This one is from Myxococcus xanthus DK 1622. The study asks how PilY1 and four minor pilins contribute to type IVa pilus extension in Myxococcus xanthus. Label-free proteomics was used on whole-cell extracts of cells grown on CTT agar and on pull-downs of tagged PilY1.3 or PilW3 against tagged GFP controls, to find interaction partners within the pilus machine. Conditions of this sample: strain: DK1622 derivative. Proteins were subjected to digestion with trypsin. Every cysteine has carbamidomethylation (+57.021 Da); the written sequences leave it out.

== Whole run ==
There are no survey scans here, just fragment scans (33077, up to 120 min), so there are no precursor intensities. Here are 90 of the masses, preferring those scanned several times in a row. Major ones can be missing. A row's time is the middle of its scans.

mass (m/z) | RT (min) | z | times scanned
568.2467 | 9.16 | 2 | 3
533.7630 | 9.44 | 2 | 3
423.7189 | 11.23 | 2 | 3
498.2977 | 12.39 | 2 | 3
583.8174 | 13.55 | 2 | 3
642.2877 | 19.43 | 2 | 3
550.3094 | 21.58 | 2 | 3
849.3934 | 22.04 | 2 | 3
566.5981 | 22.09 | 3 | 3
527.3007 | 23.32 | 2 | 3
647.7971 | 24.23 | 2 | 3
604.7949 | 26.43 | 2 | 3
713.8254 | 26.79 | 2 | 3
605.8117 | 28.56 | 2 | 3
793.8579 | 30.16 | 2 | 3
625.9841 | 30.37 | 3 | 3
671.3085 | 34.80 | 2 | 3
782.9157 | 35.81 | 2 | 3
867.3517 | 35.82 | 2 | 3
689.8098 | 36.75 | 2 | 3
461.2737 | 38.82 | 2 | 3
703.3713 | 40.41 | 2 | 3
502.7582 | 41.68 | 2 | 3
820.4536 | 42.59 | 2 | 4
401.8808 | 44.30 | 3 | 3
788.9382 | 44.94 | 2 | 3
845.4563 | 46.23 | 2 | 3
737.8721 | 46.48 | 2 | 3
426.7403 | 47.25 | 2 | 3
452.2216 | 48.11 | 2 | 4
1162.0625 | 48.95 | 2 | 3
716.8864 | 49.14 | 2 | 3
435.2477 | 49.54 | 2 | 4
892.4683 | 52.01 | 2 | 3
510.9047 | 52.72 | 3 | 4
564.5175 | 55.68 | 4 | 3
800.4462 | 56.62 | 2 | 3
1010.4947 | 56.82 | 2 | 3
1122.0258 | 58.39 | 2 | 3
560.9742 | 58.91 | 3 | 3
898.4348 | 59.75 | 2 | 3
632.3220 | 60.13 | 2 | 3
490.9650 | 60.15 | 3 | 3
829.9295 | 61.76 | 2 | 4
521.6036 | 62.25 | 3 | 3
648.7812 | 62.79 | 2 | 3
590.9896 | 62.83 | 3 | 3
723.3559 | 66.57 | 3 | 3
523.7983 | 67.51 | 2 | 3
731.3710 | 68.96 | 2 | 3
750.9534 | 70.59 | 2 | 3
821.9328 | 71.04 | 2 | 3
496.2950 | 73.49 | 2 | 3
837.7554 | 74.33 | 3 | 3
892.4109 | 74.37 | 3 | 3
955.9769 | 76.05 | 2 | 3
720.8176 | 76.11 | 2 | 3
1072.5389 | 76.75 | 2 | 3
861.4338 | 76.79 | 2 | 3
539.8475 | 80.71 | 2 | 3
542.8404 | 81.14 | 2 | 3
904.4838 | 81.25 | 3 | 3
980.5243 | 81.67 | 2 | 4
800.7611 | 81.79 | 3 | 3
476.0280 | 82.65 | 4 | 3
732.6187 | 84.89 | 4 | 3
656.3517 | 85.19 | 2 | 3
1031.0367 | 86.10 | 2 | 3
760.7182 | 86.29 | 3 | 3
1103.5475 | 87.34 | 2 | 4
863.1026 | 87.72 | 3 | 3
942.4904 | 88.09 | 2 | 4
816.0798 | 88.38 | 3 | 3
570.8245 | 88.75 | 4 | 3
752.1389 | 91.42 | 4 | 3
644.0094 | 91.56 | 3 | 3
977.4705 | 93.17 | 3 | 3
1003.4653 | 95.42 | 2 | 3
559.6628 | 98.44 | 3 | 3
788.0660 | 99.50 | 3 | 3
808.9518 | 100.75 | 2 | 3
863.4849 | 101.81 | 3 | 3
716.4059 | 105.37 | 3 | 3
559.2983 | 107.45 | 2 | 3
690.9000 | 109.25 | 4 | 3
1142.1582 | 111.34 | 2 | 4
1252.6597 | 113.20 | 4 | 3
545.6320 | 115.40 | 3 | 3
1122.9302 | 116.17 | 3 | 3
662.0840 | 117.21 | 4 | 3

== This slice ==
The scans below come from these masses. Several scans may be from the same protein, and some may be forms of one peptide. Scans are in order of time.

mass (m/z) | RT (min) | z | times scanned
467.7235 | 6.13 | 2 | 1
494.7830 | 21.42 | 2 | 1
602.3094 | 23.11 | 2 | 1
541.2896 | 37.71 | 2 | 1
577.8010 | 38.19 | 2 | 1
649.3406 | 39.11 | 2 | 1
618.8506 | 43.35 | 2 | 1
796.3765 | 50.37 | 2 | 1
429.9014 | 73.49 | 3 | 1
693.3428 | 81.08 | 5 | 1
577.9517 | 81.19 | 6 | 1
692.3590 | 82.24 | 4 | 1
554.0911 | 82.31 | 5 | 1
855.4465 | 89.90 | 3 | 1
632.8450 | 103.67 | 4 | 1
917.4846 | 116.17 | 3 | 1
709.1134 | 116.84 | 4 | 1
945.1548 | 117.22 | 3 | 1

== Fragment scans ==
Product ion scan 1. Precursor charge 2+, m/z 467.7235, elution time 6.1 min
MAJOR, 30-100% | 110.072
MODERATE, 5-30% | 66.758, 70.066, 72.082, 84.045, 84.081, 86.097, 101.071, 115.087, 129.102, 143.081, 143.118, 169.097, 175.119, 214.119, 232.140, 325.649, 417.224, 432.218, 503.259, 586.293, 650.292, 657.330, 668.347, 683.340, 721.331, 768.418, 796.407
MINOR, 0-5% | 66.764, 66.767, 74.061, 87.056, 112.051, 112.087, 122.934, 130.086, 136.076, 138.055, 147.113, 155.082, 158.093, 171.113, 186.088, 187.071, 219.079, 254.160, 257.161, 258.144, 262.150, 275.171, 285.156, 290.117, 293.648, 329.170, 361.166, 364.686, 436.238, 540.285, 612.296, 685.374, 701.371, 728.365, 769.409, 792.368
Top candidate: AAAAM(+15.99)AAEGR
Assignment confidence: 99%
From: ATP-dependent helicase, DEAD/DEAH-box family (dedA, Q1D015)
Marked peaks: 84.045 is immonium E-H2O | 112.087 is immonium R-NH3 | 115.087 is a2 | 143.081 is b2 | 158.093 is y1-NH3 | 175.119 is y1 | 214.119 is b3 | 232.140 is y2 | 257.161 is a4 | 285.156 is b4 | 290.117 is internal-AAM(+15.99) | 293.648 is y6-CH4SO^2 | 325.649 is y6^2 | 329.170 is y7-CH4SO^2 | 361.166 is y7^2 | 432.218 is y4 | 503.259 is y5 | 586.293 is y6-CH4SO | 650.292 is y6 | 657.330 is y7-CH4SO | 721.331 is y7 | 728.365 is y8-CH4SO | 792.368 is y8

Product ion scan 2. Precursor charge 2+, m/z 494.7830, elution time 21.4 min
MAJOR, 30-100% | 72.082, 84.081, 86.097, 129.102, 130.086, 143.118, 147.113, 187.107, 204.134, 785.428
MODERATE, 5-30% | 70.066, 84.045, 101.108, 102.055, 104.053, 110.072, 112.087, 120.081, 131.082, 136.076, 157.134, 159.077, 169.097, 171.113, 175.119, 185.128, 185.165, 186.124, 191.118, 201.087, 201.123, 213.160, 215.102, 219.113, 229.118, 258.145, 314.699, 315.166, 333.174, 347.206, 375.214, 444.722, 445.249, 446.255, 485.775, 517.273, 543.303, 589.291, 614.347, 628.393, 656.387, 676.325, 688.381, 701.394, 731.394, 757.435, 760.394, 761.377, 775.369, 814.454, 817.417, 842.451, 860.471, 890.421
Top candidate: AFRPAIEGK
Assignment confidence: 99%
From: ATP-dependent helicase, DEAD/DEAH-box family (dedA, Q1D015)
Marked peaks: 70.066 is immonium P | 84.045 is immonium E-H2O | 84.081 is immonium K-NH3 | 86.097 is immonium L/I | 101.108 is immonium K | 102.055 is immonium E | 112.087 is immonium R-NH3 | 120.081 is immonium F | 129.102 is y1-H2O | 130.086 is y1-NH3 | 147.113 is y1 | 157.134 is internal-AI-CO | 169.097 is internal-PA | 185.128 is internal-AI | 186.124 is y2-H2O | 187.107 is y2-NH3 | 191.118 is a2 | 204.134 is y2 | 219.113 is b2 | 315.166 is y3-H2O | 333.174 is y3 | 375.214 is b3 | 485.775 is parent-H2O^2 | 543.303 is b5 | 614.347 is y6 | 628.393 is a6 | 656.387 is b6 | 757.435 is a7 | 785.428 is b7 | 814.454 is a8 | 842.451 is b8

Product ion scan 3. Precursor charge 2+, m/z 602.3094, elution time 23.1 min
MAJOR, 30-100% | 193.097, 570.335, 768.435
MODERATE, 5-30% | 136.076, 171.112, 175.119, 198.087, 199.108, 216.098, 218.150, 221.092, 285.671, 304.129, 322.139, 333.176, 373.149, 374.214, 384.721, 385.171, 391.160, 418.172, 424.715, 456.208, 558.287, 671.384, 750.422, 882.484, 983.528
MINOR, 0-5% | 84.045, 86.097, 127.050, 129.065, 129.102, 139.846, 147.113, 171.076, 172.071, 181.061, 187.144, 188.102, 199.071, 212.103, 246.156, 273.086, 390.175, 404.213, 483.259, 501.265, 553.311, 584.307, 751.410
Top candidate: GYTNPTPVQAR
Assignment confidence: 99%
From: ATP-dependent helicase, DEAD/DEAH-box family (dedA, Q1D015)
Marked peaks: 84.045 is immonium Q-NH3 | 136.076 is immonium Y | 171.112 is internal-PT-CO | 175.119 is y1 | 188.102 is internal-TN-CO | 193.097 is a2 | 198.087 is internal-TN-H2O | 199.108 is internal-PT | 212.103 is internal-NP | 216.098 is internal-TN | 221.092 is b2 | 246.156 is y2 | 285.671 is y5^2 | 304.129 is b3-H2O | 322.139 is b3 | 374.214 is y3 | 384.721 is y7^2 | 418.172 is b4-H2O | 483.259 is y9-H2O^2 | 553.311 is y5-NH3 | 570.335 is y5 | 671.384 is y6 | 750.422 is y7-H2O | 751.410 is y7-NH3 | 768.435 is y7 | 882.484 is y8 | 983.528 is y9

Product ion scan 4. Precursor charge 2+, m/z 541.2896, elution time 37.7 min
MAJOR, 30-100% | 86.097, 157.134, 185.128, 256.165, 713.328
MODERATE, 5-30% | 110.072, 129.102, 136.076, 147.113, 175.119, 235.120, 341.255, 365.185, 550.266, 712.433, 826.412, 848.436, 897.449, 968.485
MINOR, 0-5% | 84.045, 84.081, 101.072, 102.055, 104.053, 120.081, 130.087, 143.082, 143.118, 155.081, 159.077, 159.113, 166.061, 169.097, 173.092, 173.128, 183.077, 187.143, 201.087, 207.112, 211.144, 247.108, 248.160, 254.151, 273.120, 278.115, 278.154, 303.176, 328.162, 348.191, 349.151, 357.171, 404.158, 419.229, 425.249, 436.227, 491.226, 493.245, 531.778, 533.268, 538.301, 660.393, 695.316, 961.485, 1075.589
Top candidate: IAAIYGGASMK
Assignment confidence: 99%
From: ATP-dependent helicase, DEAD/DEAH-box family (dedA, Q1D015)
Marked peaks: 84.081 is immonium K-NH3 | 86.097 is immonium L/I | 104.053 is immonium M | 129.102 is y1-H2O | 130.087 is y1-NH3 | 136.076 is immonium Y | 143.082 is internal-AA | 147.113 is y1 | 157.134 is a2 | 159.077 is internal-AS | 185.128 is b2 | 256.165 is b3 | 273.120 is internal-GGAS | 278.115 is internal-YGG | 278.154 is y2 | 348.191 is internal-AIY | 349.151 is internal-YGGA | 357.171 is y7^2 | 365.185 is y3 | 419.229 is internal-AAIY | 436.227 is y4 | 493.245 is y5 | 550.266 is y6 | 695.316 is y7-H2O | 713.328 is y7 | 826.412 is y8 | 897.449 is y9 | 968.485 is y10

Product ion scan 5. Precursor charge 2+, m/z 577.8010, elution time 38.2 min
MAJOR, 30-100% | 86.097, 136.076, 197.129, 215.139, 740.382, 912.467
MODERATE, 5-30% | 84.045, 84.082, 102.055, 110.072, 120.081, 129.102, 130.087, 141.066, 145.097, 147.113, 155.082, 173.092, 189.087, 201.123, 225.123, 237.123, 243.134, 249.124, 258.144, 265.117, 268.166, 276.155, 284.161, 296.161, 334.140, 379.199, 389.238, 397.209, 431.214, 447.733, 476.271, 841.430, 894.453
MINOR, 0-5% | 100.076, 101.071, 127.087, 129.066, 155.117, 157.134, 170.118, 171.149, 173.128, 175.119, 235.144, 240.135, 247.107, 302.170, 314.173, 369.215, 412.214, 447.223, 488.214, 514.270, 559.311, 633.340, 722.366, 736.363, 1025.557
Top candidate: ELATYTSLEK
Assignment confidence: 99%
From: ATP-dependent helicase, DEAD/DEAH-box family (dedA, Q1D015)
Marked peaks: 84.045 is immonium E-H2O | 84.082 is immonium K-NH3 | 86.097 is immonium L/I | 102.055 is a1 | 129.102 is y1-H2O | 130.087 is y1-NH3 | 136.076 is immonium Y | 145.097 is internal-AT-CO | 147.113 is y1 | 155.082 is internal-AT-H2O | 173.092 is internal-AT | 173.128 is internal-SL-CO | 189.087 is internal-TS | 201.123 is internal-SL | 215.139 is a2 | 225.123 is b2-H2O | 237.123 is internal-TY-CO | 243.134 is b2 | 247.107 is internal-TY-H2O | 258.144 is y2-H2O | 265.117 is internal-TY | 276.155 is y2 | 284.161 is internal-TSL-H2O | 296.161 is b3-H2O | 302.170 is internal-TSL | 314.173 is b3 | 389.238 is y3 | 397.209 is b4-H2O | 412.214 is y7-H2O^2 | 431.214 is internal-TSLE | 447.733 is y8-H2O^2 | 476.271 is y4 | 559.311 is y5-H2O | 722.366 is y6-H2O | 740.382 is y6 | 841.430 is y7 | 894.453 is y8-H2O | 912.467 is y8 | 1025.557 is y9

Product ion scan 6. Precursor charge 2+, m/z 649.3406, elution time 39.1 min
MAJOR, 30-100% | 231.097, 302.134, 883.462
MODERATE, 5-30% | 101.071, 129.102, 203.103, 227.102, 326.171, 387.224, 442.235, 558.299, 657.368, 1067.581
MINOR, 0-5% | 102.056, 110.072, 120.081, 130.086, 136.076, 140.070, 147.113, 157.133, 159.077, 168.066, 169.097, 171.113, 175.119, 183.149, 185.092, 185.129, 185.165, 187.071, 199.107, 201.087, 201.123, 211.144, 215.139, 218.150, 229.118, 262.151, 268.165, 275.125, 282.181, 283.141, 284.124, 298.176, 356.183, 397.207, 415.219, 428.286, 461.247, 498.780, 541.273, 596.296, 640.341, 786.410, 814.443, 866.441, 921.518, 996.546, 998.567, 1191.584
Top candidate: TEALPEVPGQTR
Assignment confidence: 99%
From: ATP-dependent helicase, DEAD/DEAH-box family (dedA, Q1D015)
Marked peaks: 101.071 is immonium Q | 102.056 is immonium E | 157.133 is internal-AL-CO | 175.119 is y1 | 183.149 is internal-LP-CO | 185.129 is internal-AL | 199.107 is internal-PE-CO | 201.087 is internal-EA | 201.123 is internal-EV-CO | 203.103 is a2 | 211.144 is internal-LP | 227.102 is internal-PE | 229.118 is internal-EV | 231.097 is b2 | 282.181 is internal-ALP | 283.141 is internal-PGQ | 284.124 is b3-H2O | 302.134 is b3 | 326.171 is internal-PEV | 387.224 is a4 | 397.207 is b4-H2O | 415.219 is b4 | 442.235 is y8^2 | 461.247 is y4 | 498.780 is y9^2 | 541.273 is y5-NH3 | 558.299 is y5 | 640.341 is parent-H2O^2 | 657.368 is y6 | 786.410 is y7 | 866.441 is y8-NH3 | 883.462 is y8 | 996.546 is y9 | 1067.581 is y10

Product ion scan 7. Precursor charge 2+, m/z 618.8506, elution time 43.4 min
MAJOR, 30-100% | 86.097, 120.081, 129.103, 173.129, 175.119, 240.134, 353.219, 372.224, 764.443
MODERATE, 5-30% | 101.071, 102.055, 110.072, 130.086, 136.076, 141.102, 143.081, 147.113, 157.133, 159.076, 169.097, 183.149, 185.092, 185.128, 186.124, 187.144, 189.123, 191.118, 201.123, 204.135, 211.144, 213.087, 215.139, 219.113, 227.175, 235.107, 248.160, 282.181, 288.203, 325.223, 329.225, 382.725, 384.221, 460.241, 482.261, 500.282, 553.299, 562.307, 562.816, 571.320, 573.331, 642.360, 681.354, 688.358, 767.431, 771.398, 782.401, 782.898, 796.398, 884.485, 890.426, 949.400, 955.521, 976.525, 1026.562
Top candidate: LPAALEAAGAPAGK
Assignment confidence: 99%
From: ATP-dependent helicase, DEAD/DEAH-box family (dedA, Q1D015)
Marked peaks: 86.097 is immonium L/I | 102.055 is immonium E | 129.103 is y1-H2O | 130.086 is y1-NH3 | 147.113 is y1 | 183.149 is a2 | 186.124 is y2-H2O | 204.135 is y2 | 211.144 is b2 | 240.134 is internal-PAA | 282.181 is b3 | 325.223 is a4 | 353.219 is b4 | 372.224 is y4 | 482.261 is internal-PAALE | 500.282 is y6 | 553.299 is y13-H2O^2 | 562.307 is y13^2 | 571.320 is y7 | 642.360 is y8 | 771.398 is y9 | 884.485 is y10 | 955.521 is y11 | 1026.562 is y12

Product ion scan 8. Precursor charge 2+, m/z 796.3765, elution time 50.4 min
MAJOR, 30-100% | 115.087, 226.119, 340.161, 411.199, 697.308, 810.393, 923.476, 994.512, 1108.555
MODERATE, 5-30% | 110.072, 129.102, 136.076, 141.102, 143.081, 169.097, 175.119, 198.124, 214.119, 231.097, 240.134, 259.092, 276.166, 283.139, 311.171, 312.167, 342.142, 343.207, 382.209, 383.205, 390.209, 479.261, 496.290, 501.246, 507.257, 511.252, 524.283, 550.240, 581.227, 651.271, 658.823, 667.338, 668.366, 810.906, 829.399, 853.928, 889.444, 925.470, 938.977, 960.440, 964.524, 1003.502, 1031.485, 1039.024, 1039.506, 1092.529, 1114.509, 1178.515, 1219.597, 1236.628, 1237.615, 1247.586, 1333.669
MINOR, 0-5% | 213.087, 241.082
Top candidate: EEPQNAIIFCNTR
Assignment confidence: 90%
From: ATP-dependent helicase, DEAD/DEAH-box family (dedA, Q1D015)
Marked peaks: 175.119 is y1 | 198.124 is internal-PQ-CO | 226.119 is internal-PQ | 231.097 is a2 | 241.082 is b2-H2O | 259.092 is b2 | 276.166 is y2 | 340.161 is internal-PQN | 390.209 is y3 | 411.199 is internal-PQNA | 524.283 is internal-PQNAI | 550.240 is y4 | 651.271 is b6-H2O | 658.823 is y11-NH3^2 | 667.338 is y11^2 | 697.308 is y5 | 810.393 is y6 | 923.476 is y7 | 994.512 is y8 | 1108.555 is y9 | 1219.597 is y10-NH3 | 1333.669 is y11

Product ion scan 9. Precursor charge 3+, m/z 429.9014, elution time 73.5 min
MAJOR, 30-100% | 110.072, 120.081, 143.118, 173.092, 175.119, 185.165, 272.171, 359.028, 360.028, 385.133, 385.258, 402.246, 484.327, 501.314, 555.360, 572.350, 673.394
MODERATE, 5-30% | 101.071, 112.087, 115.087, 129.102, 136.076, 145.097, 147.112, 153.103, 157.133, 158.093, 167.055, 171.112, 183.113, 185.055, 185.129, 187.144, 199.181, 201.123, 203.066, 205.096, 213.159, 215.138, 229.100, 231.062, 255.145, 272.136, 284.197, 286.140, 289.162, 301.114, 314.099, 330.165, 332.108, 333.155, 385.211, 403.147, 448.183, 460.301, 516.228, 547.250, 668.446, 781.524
Top candidate: DDTALVTAVLNR
Assignment confidence: 99%
From: ATP-dependent helicase, DEAD/DEAH-box family (dedA, Q1D015)
Marked peaks: 112.087 is immonium R-NH3 | 158.093 is y1-NH3 | 175.119 is y1 | 203.066 is a2 | 231.062 is b2 | 272.136 is y2-NH3 | 284.197 is internal-ALV | 289.162 is y2 | 314.099 is b3-H2O | 332.108 is b3 | 385.133 is b4-H2O | 402.246 is y3 | 403.147 is b4 | 501.314 is y4 | 516.228 is b5 | 572.350 is y5 | 673.394 is y6

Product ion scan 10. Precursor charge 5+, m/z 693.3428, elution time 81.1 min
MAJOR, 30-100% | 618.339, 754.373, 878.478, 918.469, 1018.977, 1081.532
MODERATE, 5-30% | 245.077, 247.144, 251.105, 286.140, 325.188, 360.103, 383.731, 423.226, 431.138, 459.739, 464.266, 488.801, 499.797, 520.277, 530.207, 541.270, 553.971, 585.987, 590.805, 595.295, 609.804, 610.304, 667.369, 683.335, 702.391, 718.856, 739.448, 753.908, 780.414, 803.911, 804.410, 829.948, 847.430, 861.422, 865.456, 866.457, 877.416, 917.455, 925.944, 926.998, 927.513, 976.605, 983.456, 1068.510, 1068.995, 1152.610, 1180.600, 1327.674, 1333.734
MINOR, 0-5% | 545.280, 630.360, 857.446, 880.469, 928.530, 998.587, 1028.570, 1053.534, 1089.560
Top candidate: TDLRPTYAYVFVADEDVAAFEATHGKPHGER
Assignment confidence: 99%
From: ATP-dependent helicase, DEAD/DEAH-box family (dedA, Q1D015)
Marked peaks: 245.077 is internal-DE | 247.144 is internal-VF | 286.140 is internal-VAD | 360.103 is internal-DED | 431.138 is internal-ADED | 459.739 is b8^2 | 541.270 is b9^2 | 545.280 is y10^2 | 590.805 is b10^2 | 595.295 is y5 | 609.804 is y11^2 | 610.304 is y11^2 M+1 | 683.335 is y12^2 | 718.856 is y13^2 | 754.373 is y14^2 | 780.414 is y7 | 803.911 is y15^2 | 804.410 is y15^2 M+1 | 847.430 is b7 | 861.422 is y16^2 | 918.469 is b8 | 925.944 is y17^2 | 983.456 is y18^2 | 1018.977 is y19^2 | 1053.534 is a9 | 1068.510 is y20^2 | 1081.532 is b9 | 1089.560 is y10 | 1152.610 is a10 | 1180.600 is b10 | 1327.674 is b11

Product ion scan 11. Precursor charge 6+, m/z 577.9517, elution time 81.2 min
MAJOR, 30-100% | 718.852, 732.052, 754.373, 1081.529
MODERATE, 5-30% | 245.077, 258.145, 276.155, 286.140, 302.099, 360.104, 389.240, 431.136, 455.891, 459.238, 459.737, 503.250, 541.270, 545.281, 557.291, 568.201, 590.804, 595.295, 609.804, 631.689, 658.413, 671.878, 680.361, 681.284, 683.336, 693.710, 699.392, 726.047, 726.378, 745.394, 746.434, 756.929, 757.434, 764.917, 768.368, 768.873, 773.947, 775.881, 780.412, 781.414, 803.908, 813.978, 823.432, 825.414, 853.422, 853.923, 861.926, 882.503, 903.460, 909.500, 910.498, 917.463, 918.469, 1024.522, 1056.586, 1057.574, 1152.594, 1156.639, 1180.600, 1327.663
Same neutral mass as scan 10, at another charge and at about the same time. The peaks in common include scan 10's y5, y7, y10^2, y11^2, y12^2, y13^2, y14^2 and y15^2.
Top candidate: TDLRPTYAYVFVADEDVAAFEATHGKPHGER
Assignment confidence: 90%
From: ATP-dependent helicase, DEAD/DEAH-box family (dedA, Q1D015)
Marked peaks: 286.140 is internal-VAD | 360.104 is internal-DED | 455.891 is y12^3 | 459.238 is y8^2 | 459.737 is b8^2 | 503.250 is y14^3 | 541.270 is b9^2 | 545.281 is y10^2 | 590.804 is b10^2 | 595.295 is y5 | 609.804 is y11^2 | 683.336 is y12^2 | 718.852 is y13^2 | 754.373 is y14^2 | 780.412 is y7 | 803.908 is y15^2 | 917.463 is y8 | 918.469 is b8 | 1081.529 is b9 | 1180.600 is b10 | 1327.663 is b11

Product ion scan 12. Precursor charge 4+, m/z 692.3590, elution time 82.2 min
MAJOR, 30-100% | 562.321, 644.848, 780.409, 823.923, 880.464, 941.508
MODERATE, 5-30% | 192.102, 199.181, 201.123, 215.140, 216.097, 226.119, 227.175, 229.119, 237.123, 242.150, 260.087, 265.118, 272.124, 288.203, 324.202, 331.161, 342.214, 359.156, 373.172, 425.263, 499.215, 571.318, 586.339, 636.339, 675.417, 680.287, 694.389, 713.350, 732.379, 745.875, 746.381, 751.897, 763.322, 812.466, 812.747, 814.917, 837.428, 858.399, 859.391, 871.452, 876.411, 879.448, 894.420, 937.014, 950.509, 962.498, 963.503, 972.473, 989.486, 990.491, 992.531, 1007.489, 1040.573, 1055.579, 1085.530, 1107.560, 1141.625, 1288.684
Top candidate: YTTNAETLLLSGDVFTVEHIHHIR
Assignment confidence: 99%
From: ATP-dependent helicase, DEAD/DEAH-box family (dedA, Q1D015)
Marked peaks: 199.181 is internal-LL-CO | 201.123 is internal-LS | 215.140 is internal-TL | 216.097 is internal-TN | 227.175 is internal-LL | 229.119 is internal-VE | 237.123 is a2 | 260.087 is internal-SGD | 265.118 is b2 | 272.124 is internal-GDV | 288.203 is y2 | 359.156 is internal-SGDV | 373.172 is internal-LSGD | 425.263 is y3 | 562.321 is y4 | 571.318 is y9^2 | 636.339 is y10-NH3^2 | 644.848 is y10^2 | 680.287 is b6 | 694.389 is y11^2 | 751.897 is y12^2 | 763.322 is b7-H2O | 780.409 is y13^2 | 812.466 is y6 | 814.917 is y14-H2O^2 | 823.923 is y14^2 | 871.452 is y15-H2O^2 | 876.411 is b8-H2O | 880.464 is y15^2 | 894.420 is b8 | 937.014 is y16^2 | 941.508 is y7 | 989.486 is b9-H2O | 990.491 is b9-NH3 | 1040.573 is y8 | 1141.625 is y9 | 1288.684 is y10

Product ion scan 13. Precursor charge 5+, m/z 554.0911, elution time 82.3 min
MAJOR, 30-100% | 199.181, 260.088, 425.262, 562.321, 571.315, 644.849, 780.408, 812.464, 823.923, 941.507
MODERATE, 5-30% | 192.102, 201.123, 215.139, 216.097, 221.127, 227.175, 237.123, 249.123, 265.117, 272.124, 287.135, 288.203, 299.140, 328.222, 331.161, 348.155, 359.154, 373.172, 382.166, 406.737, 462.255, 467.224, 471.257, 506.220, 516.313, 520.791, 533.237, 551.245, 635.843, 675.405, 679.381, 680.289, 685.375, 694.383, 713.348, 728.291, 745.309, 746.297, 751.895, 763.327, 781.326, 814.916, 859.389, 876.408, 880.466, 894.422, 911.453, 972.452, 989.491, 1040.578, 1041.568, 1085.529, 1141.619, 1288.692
Same neutral mass as scan 12, in a different charge state and at about the same time. The peaks in common include scan 12's y9^2, y10, y10^2, y11^2, y12^2, y13^2, y14^2 and y15^2.
Top candidate: YTTNAETLLLSGDVFTVEHIHHIR
Assignment confidence: 99%
From: ATP-dependent helicase, DEAD/DEAH-box family (dedA, Q1D015)
Marked peaks: 199.181 is internal-LL-CO | 201.123 is internal-LS | 215.139 is internal-TL | 216.097 is internal-TN | 221.127 is internal-FT-CO | 227.175 is internal-LL | 237.123 is a2 | 249.123 is internal-FT | 260.088 is internal-SGD | 265.117 is b2 | 272.124 is internal-GDV | 287.135 is internal-TNA | 288.203 is y2 | 328.222 is internal-TLL | 348.155 is b3-H2O | 359.154 is internal-SGDV | 373.172 is internal-LSGD | 406.737 is y6^2 | 425.262 is y3 | 462.255 is y7-H2O^2 | 467.224 is internal-TVEH | 471.257 is y7^2 | 520.791 is y8^2 | 533.237 is b5-H2O | 551.245 is b5 | 562.321 is y4 | 571.315 is y9^2 | 635.843 is y10-H2O^2 | 644.849 is y10^2 | 675.405 is y5 | 680.289 is b6 | 685.375 is y11-H2O^2 | 694.383 is y11^2 | 751.895 is y12^2 | 763.327 is b7-H2O | 780.408 is y13^2 | 812.464 is y6 | 814.916 is y14-H2O^2 | 823.923 is y14^2 | 876.408 is b8-H2O | 880.466 is y15^2 | 894.422 is b8 | 941.507 is y7 | 989.491 is b9-H2O | 1040.578 is y8 | 1141.619 is y9 | 1288.692 is y10

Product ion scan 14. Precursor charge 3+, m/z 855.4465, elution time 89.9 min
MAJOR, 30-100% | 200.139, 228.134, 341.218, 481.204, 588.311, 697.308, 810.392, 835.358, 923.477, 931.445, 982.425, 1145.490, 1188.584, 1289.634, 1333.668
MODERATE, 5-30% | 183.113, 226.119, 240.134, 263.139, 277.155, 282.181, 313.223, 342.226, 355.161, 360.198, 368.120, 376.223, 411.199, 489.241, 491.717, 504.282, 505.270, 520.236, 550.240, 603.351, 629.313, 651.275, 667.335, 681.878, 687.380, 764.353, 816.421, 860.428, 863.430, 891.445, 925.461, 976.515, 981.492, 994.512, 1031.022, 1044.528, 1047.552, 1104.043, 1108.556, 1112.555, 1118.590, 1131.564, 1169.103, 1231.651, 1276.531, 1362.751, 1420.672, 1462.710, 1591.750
Compared with scan 8, the neutral mass is about 972.58 Da heavier. Shared peaks include scan 8's y4, y5, y6, y7, y8, y9, y11 and y11^2. Shifted by that mass: scan 8's b2 to 1231.651 (b10 here).
Top candidate: NLIYVLEKEEPQNAIIFCNTR
Assignment confidence: 99%
From: ATP-dependent helicase, DEAD/DEAH-box family (dedA, Q1D015)
Marked peaks: 200.139 is a2 | 226.119 is internal-PQ | 228.134 is b2 | 263.139 is internal-YV | 277.155 is internal-IY | 313.223 is a3 | 341.218 is b3 | 355.161 is internal-EPQ | 376.223 is internal-IYV | 411.199 is internal-PQNA | 504.282 is b4 | 550.240 is y4 | 603.351 is b5 | 667.335 is y11^2 | 697.308 is y5 | 810.392 is y6 | 860.428 is y14^2 | 923.477 is y7 | 981.492 is y16^2 | 994.512 is y8 | 1031.022 is y17^2 | 1104.043 is y18-NH3^2 | 1108.556 is y9 | 1112.555 is y18^2 | 1169.103 is y19^2 | 1231.651 is b10 | 1333.668 is y11 | 1462.710 is y12 | 1591.750 is y13
Apparently also in the isolation window: HDDIPEGAFYMTGSIDEVVENAR, 3+, precursor 855.72. Ions: 360.198 is y3 | 368.120 is b3 | 481.204 is b4 | 489.241 is y4 | 588.311 is y5 | 687.380 is y6 | 816.421 is y7 | 835.358 is b8 | 931.445 is y8 | 982.425 is b9 | 1044.528 is y9 | 1131.564 is y10 | 1145.490 is b10 | 1188.584 is y11 | 1276.531 is b11 | 1289.634 is y12 | 1420.672 is y13

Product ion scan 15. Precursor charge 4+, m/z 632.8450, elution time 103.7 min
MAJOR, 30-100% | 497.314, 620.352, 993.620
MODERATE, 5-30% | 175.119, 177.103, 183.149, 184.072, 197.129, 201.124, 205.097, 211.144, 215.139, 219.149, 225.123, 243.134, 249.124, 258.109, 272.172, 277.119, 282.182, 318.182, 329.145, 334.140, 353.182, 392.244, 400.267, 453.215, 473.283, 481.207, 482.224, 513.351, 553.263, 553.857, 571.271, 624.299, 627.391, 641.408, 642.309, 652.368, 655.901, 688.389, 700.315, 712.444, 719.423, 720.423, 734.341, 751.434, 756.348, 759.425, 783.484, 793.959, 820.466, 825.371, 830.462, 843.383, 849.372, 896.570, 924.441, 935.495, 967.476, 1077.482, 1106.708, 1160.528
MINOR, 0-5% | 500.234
Top candidate: EIQEAAGGSVFEGFLPLAAQLKPR
Assignment confidence: 99%
From: ATP-dependent helicase, DEAD/DEAH-box family (dedA, Q1D015)
Marked peaks: 175.119 is y1 | 177.103 is internal-GF-CO | 183.149 is internal-LP-CO | 205.097 is internal-GF | 211.144 is internal-LP | 215.139 is a2 | 225.123 is b2-H2O | 243.134 is b2 | 249.124 is internal-FE-CO | 258.109 is internal-QE | 272.172 is y2 | 277.119 is internal-FE | 282.182 is internal-PLA | 318.182 is internal-GFL | 329.145 is internal-QEA | 334.140 is internal-FEG | 353.182 is b3-H2O | 392.244 is y7^2 | 400.267 is y3 | 481.207 is internal-FEGF | 482.224 is b4-H2O | 497.314 is y9^2 | 500.234 is b4 | 513.351 is y4 | 553.263 is b5-H2O | 553.857 is y10^2 | 571.271 is b5 | 624.299 is b6-H2O | 627.391 is y11^2 | 641.408 is y5 | 642.309 is b6 | 655.901 is y12^2 | 712.444 is y6 | 720.423 is y13^2 | 756.348 is b8 | 783.484 is y7 | 793.959 is y14^2 | 825.371 is b9-H2O | 843.383 is b9 | 896.570 is y8 | 924.441 is b10-H2O | 993.620 is y9 | 1106.708 is y10
Apparently also in the isolation window: VQDEEVPVAVAALEALDK, 3+, precursor 632.67. Ions: 688.389 is y6 | 700.315 is b6 | 759.425 is y7 | 830.462 is y8 | 967.476 is b9

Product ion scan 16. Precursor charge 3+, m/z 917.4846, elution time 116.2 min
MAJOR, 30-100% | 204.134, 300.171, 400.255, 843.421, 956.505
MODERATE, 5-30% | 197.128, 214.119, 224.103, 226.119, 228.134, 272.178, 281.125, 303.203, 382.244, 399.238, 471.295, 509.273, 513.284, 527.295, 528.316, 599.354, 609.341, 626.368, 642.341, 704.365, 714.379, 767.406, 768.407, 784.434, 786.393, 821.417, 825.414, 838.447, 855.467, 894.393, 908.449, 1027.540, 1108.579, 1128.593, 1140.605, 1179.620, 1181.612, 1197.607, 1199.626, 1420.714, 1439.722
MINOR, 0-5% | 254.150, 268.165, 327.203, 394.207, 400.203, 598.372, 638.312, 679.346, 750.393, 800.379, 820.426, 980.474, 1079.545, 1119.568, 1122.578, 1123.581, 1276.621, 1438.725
Top candidate: LWVNLGTADGLGPGSIATALEDAGAPVGK
Assignment confidence: 99%
From: ATP-dependent helicase, DEAD/DEAH-box family (dedA, Q1D015)
Marked peaks: 197.128 is internal-PV | 204.134 is y2 | 214.119 is internal-VN | 226.119 is internal-GAP | 228.134 is internal-NL | 254.150 is internal-PVG | 268.165 is internal-LGP | 272.178 is a2 | 300.171 is b2 | 303.203 is y3 | 327.203 is internal-VNL | 382.244 is y4-H2O | 399.238 is b3 | 400.255 is y4 | 471.295 is y5 | 513.284 is b4 | 528.316 is y6 | 598.372 is a5 | 599.354 is y7 | 609.341 is b5-NH3 | 626.368 is b5 | 714.379 is y8 | 767.406 is b7-NH3 | 768.407 is y17-H2O^2 | 784.434 is b7 | 825.414 is y9-H2O | 838.447 is b8-NH3 | 843.421 is y9 | 855.467 is b8 | 956.505 is y10 | 1119.568 is y25^2 | 1122.578 is b11-H2O | 1123.581 is b11-NH3 | 1128.593 is y12 | 1140.605 is b11 | 1179.620 is b12-H2O | 1181.612 is y13-H2O | 1197.607 is b12 | 1199.626 is y13 | 1420.714 is b15-H2O | 1438.725 is b15 | 1439.722 is y16-NH3

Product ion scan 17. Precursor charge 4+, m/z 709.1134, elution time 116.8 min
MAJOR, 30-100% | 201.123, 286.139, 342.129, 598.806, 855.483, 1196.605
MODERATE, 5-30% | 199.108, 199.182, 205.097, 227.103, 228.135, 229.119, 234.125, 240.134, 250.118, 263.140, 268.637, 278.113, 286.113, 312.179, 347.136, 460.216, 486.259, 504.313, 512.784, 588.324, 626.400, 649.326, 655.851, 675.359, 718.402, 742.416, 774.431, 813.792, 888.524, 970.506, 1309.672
Top candidate: GIDISGLEYVINYSLPEDPAVYLHR
Assignment confidence: 90%
From: ATP-dependent helicase, DEAD/DEAH-box family (dedA, Q1D015)
Marked peaks: 199.108 is internal-PE-CO | 201.123 is internal-IS | 227.103 is internal-PE | 228.135 is internal-IN | 229.119 is internal-ID | 250.118 is internal-NY-CO | 263.140 is internal-YV | 278.113 is internal-NY | 286.139 is b3 | 312.179 is y2 | 342.129 is internal-PED | 486.259 is b5 | 588.324 is y4 | 598.806 is y10^2 | 855.483 is y7 | 970.506 is y8 | 1196.605 is y10

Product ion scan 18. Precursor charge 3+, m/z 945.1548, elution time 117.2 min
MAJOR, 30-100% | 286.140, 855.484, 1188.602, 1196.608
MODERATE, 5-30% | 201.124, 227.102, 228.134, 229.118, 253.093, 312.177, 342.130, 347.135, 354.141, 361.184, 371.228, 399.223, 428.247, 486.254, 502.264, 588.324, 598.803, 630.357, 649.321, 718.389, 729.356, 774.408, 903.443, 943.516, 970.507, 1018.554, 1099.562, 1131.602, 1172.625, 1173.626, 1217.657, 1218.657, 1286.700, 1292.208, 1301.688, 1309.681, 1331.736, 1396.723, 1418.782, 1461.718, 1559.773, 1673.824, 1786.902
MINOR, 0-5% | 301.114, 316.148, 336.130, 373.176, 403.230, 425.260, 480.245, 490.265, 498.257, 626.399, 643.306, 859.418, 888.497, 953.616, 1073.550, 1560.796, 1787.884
Same neutral mass as scan 17, at another charge and at about the same time. Recurring here: that scan's b3, b5, y2, y4, y7, y8, y10 and y10^2.
Top candidate: GIDISGLEYVINYSLPEDPAVYLHR
Assignment confidence: 99%
From: ATP-dependent helicase, DEAD/DEAH-box family (dedA, Q1D015)
Marked peaks: 201.124 is internal-IS | 227.102 is internal-PE | 228.134 is internal-IN | 229.118 is internal-ID | 286.140 is b3 | 312.177 is y2 | 316.148 is internal-DIS | 342.130 is internal-PED | 371.228 is a4 | 399.223 is b4 | 425.260 is y3 | 428.247 is y7^2 | 486.254 is b5 | 490.265 is internal-YVIN | 588.324 is y4 | 598.803 is y10^2 | 855.484 is y7 | 970.507 is y8 | 1099.562 is y9 | 1196.608 is y10 | 1309.681 is y11 | 1396.723 is y12 | 1559.773 is y13 | 1673.824 is y14 | 1786.902 is y15

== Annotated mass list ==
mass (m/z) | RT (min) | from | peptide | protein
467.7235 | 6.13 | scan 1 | AAAAM(+15.99)AAEGR | dedA
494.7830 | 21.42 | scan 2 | AFRPAIEGK | dedA
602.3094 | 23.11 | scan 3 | GYTNPTPVQAR | dedA
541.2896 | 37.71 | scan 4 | IAAIYGGASMK | dedA
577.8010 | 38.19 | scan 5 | ELATYTSLEK | dedA
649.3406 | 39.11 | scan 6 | TEALPEVPGQTR | dedA
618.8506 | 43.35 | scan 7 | LPAALEAAGAPAGK | dedA
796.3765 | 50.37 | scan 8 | EEPQNAIIFCNTR | dedA
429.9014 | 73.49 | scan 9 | DDTALVTAVLNR | dedA
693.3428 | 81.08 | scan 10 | TDLRPTYAYVFVADEDVAAFEATHGKPHGER | dedA
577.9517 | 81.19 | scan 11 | TDLRPTYAYVFVADEDVAAFEATHGKPHGER | dedA
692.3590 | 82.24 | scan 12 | YTTNAETLLLSGDVFTVEHIHHIR | dedA
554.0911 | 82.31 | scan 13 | YTTNAETLLLSGDVFTVEHIHHIR | dedA
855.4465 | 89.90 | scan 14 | NLIYVLEKEEPQNAIIFCNTR | dedA
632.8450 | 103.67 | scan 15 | EIQEAAGGSVFEGFLPLAAQLKPR | dedA
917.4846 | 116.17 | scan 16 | LWVNLGTADGLGPGSIATALEDAGAPVGK | dedA
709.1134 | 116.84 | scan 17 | GIDISGLEYVINYSLPEDPAVYLHR | dedA
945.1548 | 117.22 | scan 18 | GIDISGLEYVINYSLPEDPAVYLHR | dedA

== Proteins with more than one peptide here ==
- Scans 1, 2, 3, 4, 5, 6, 7, 8, 9, 10, 11, 12, 13, 14, 15, 16, 17 and 18: 15 peptides of ATP-dependent helicase, DEAD/DEAH-box family (dedA, Q1D015). These scans cover residues 48-67, 128-138, 223-246, 258-290, 331-355, 376-385, 413-436, 459-468, 548-576, 657-670, 724-735 and 768-798 of its 808 residues.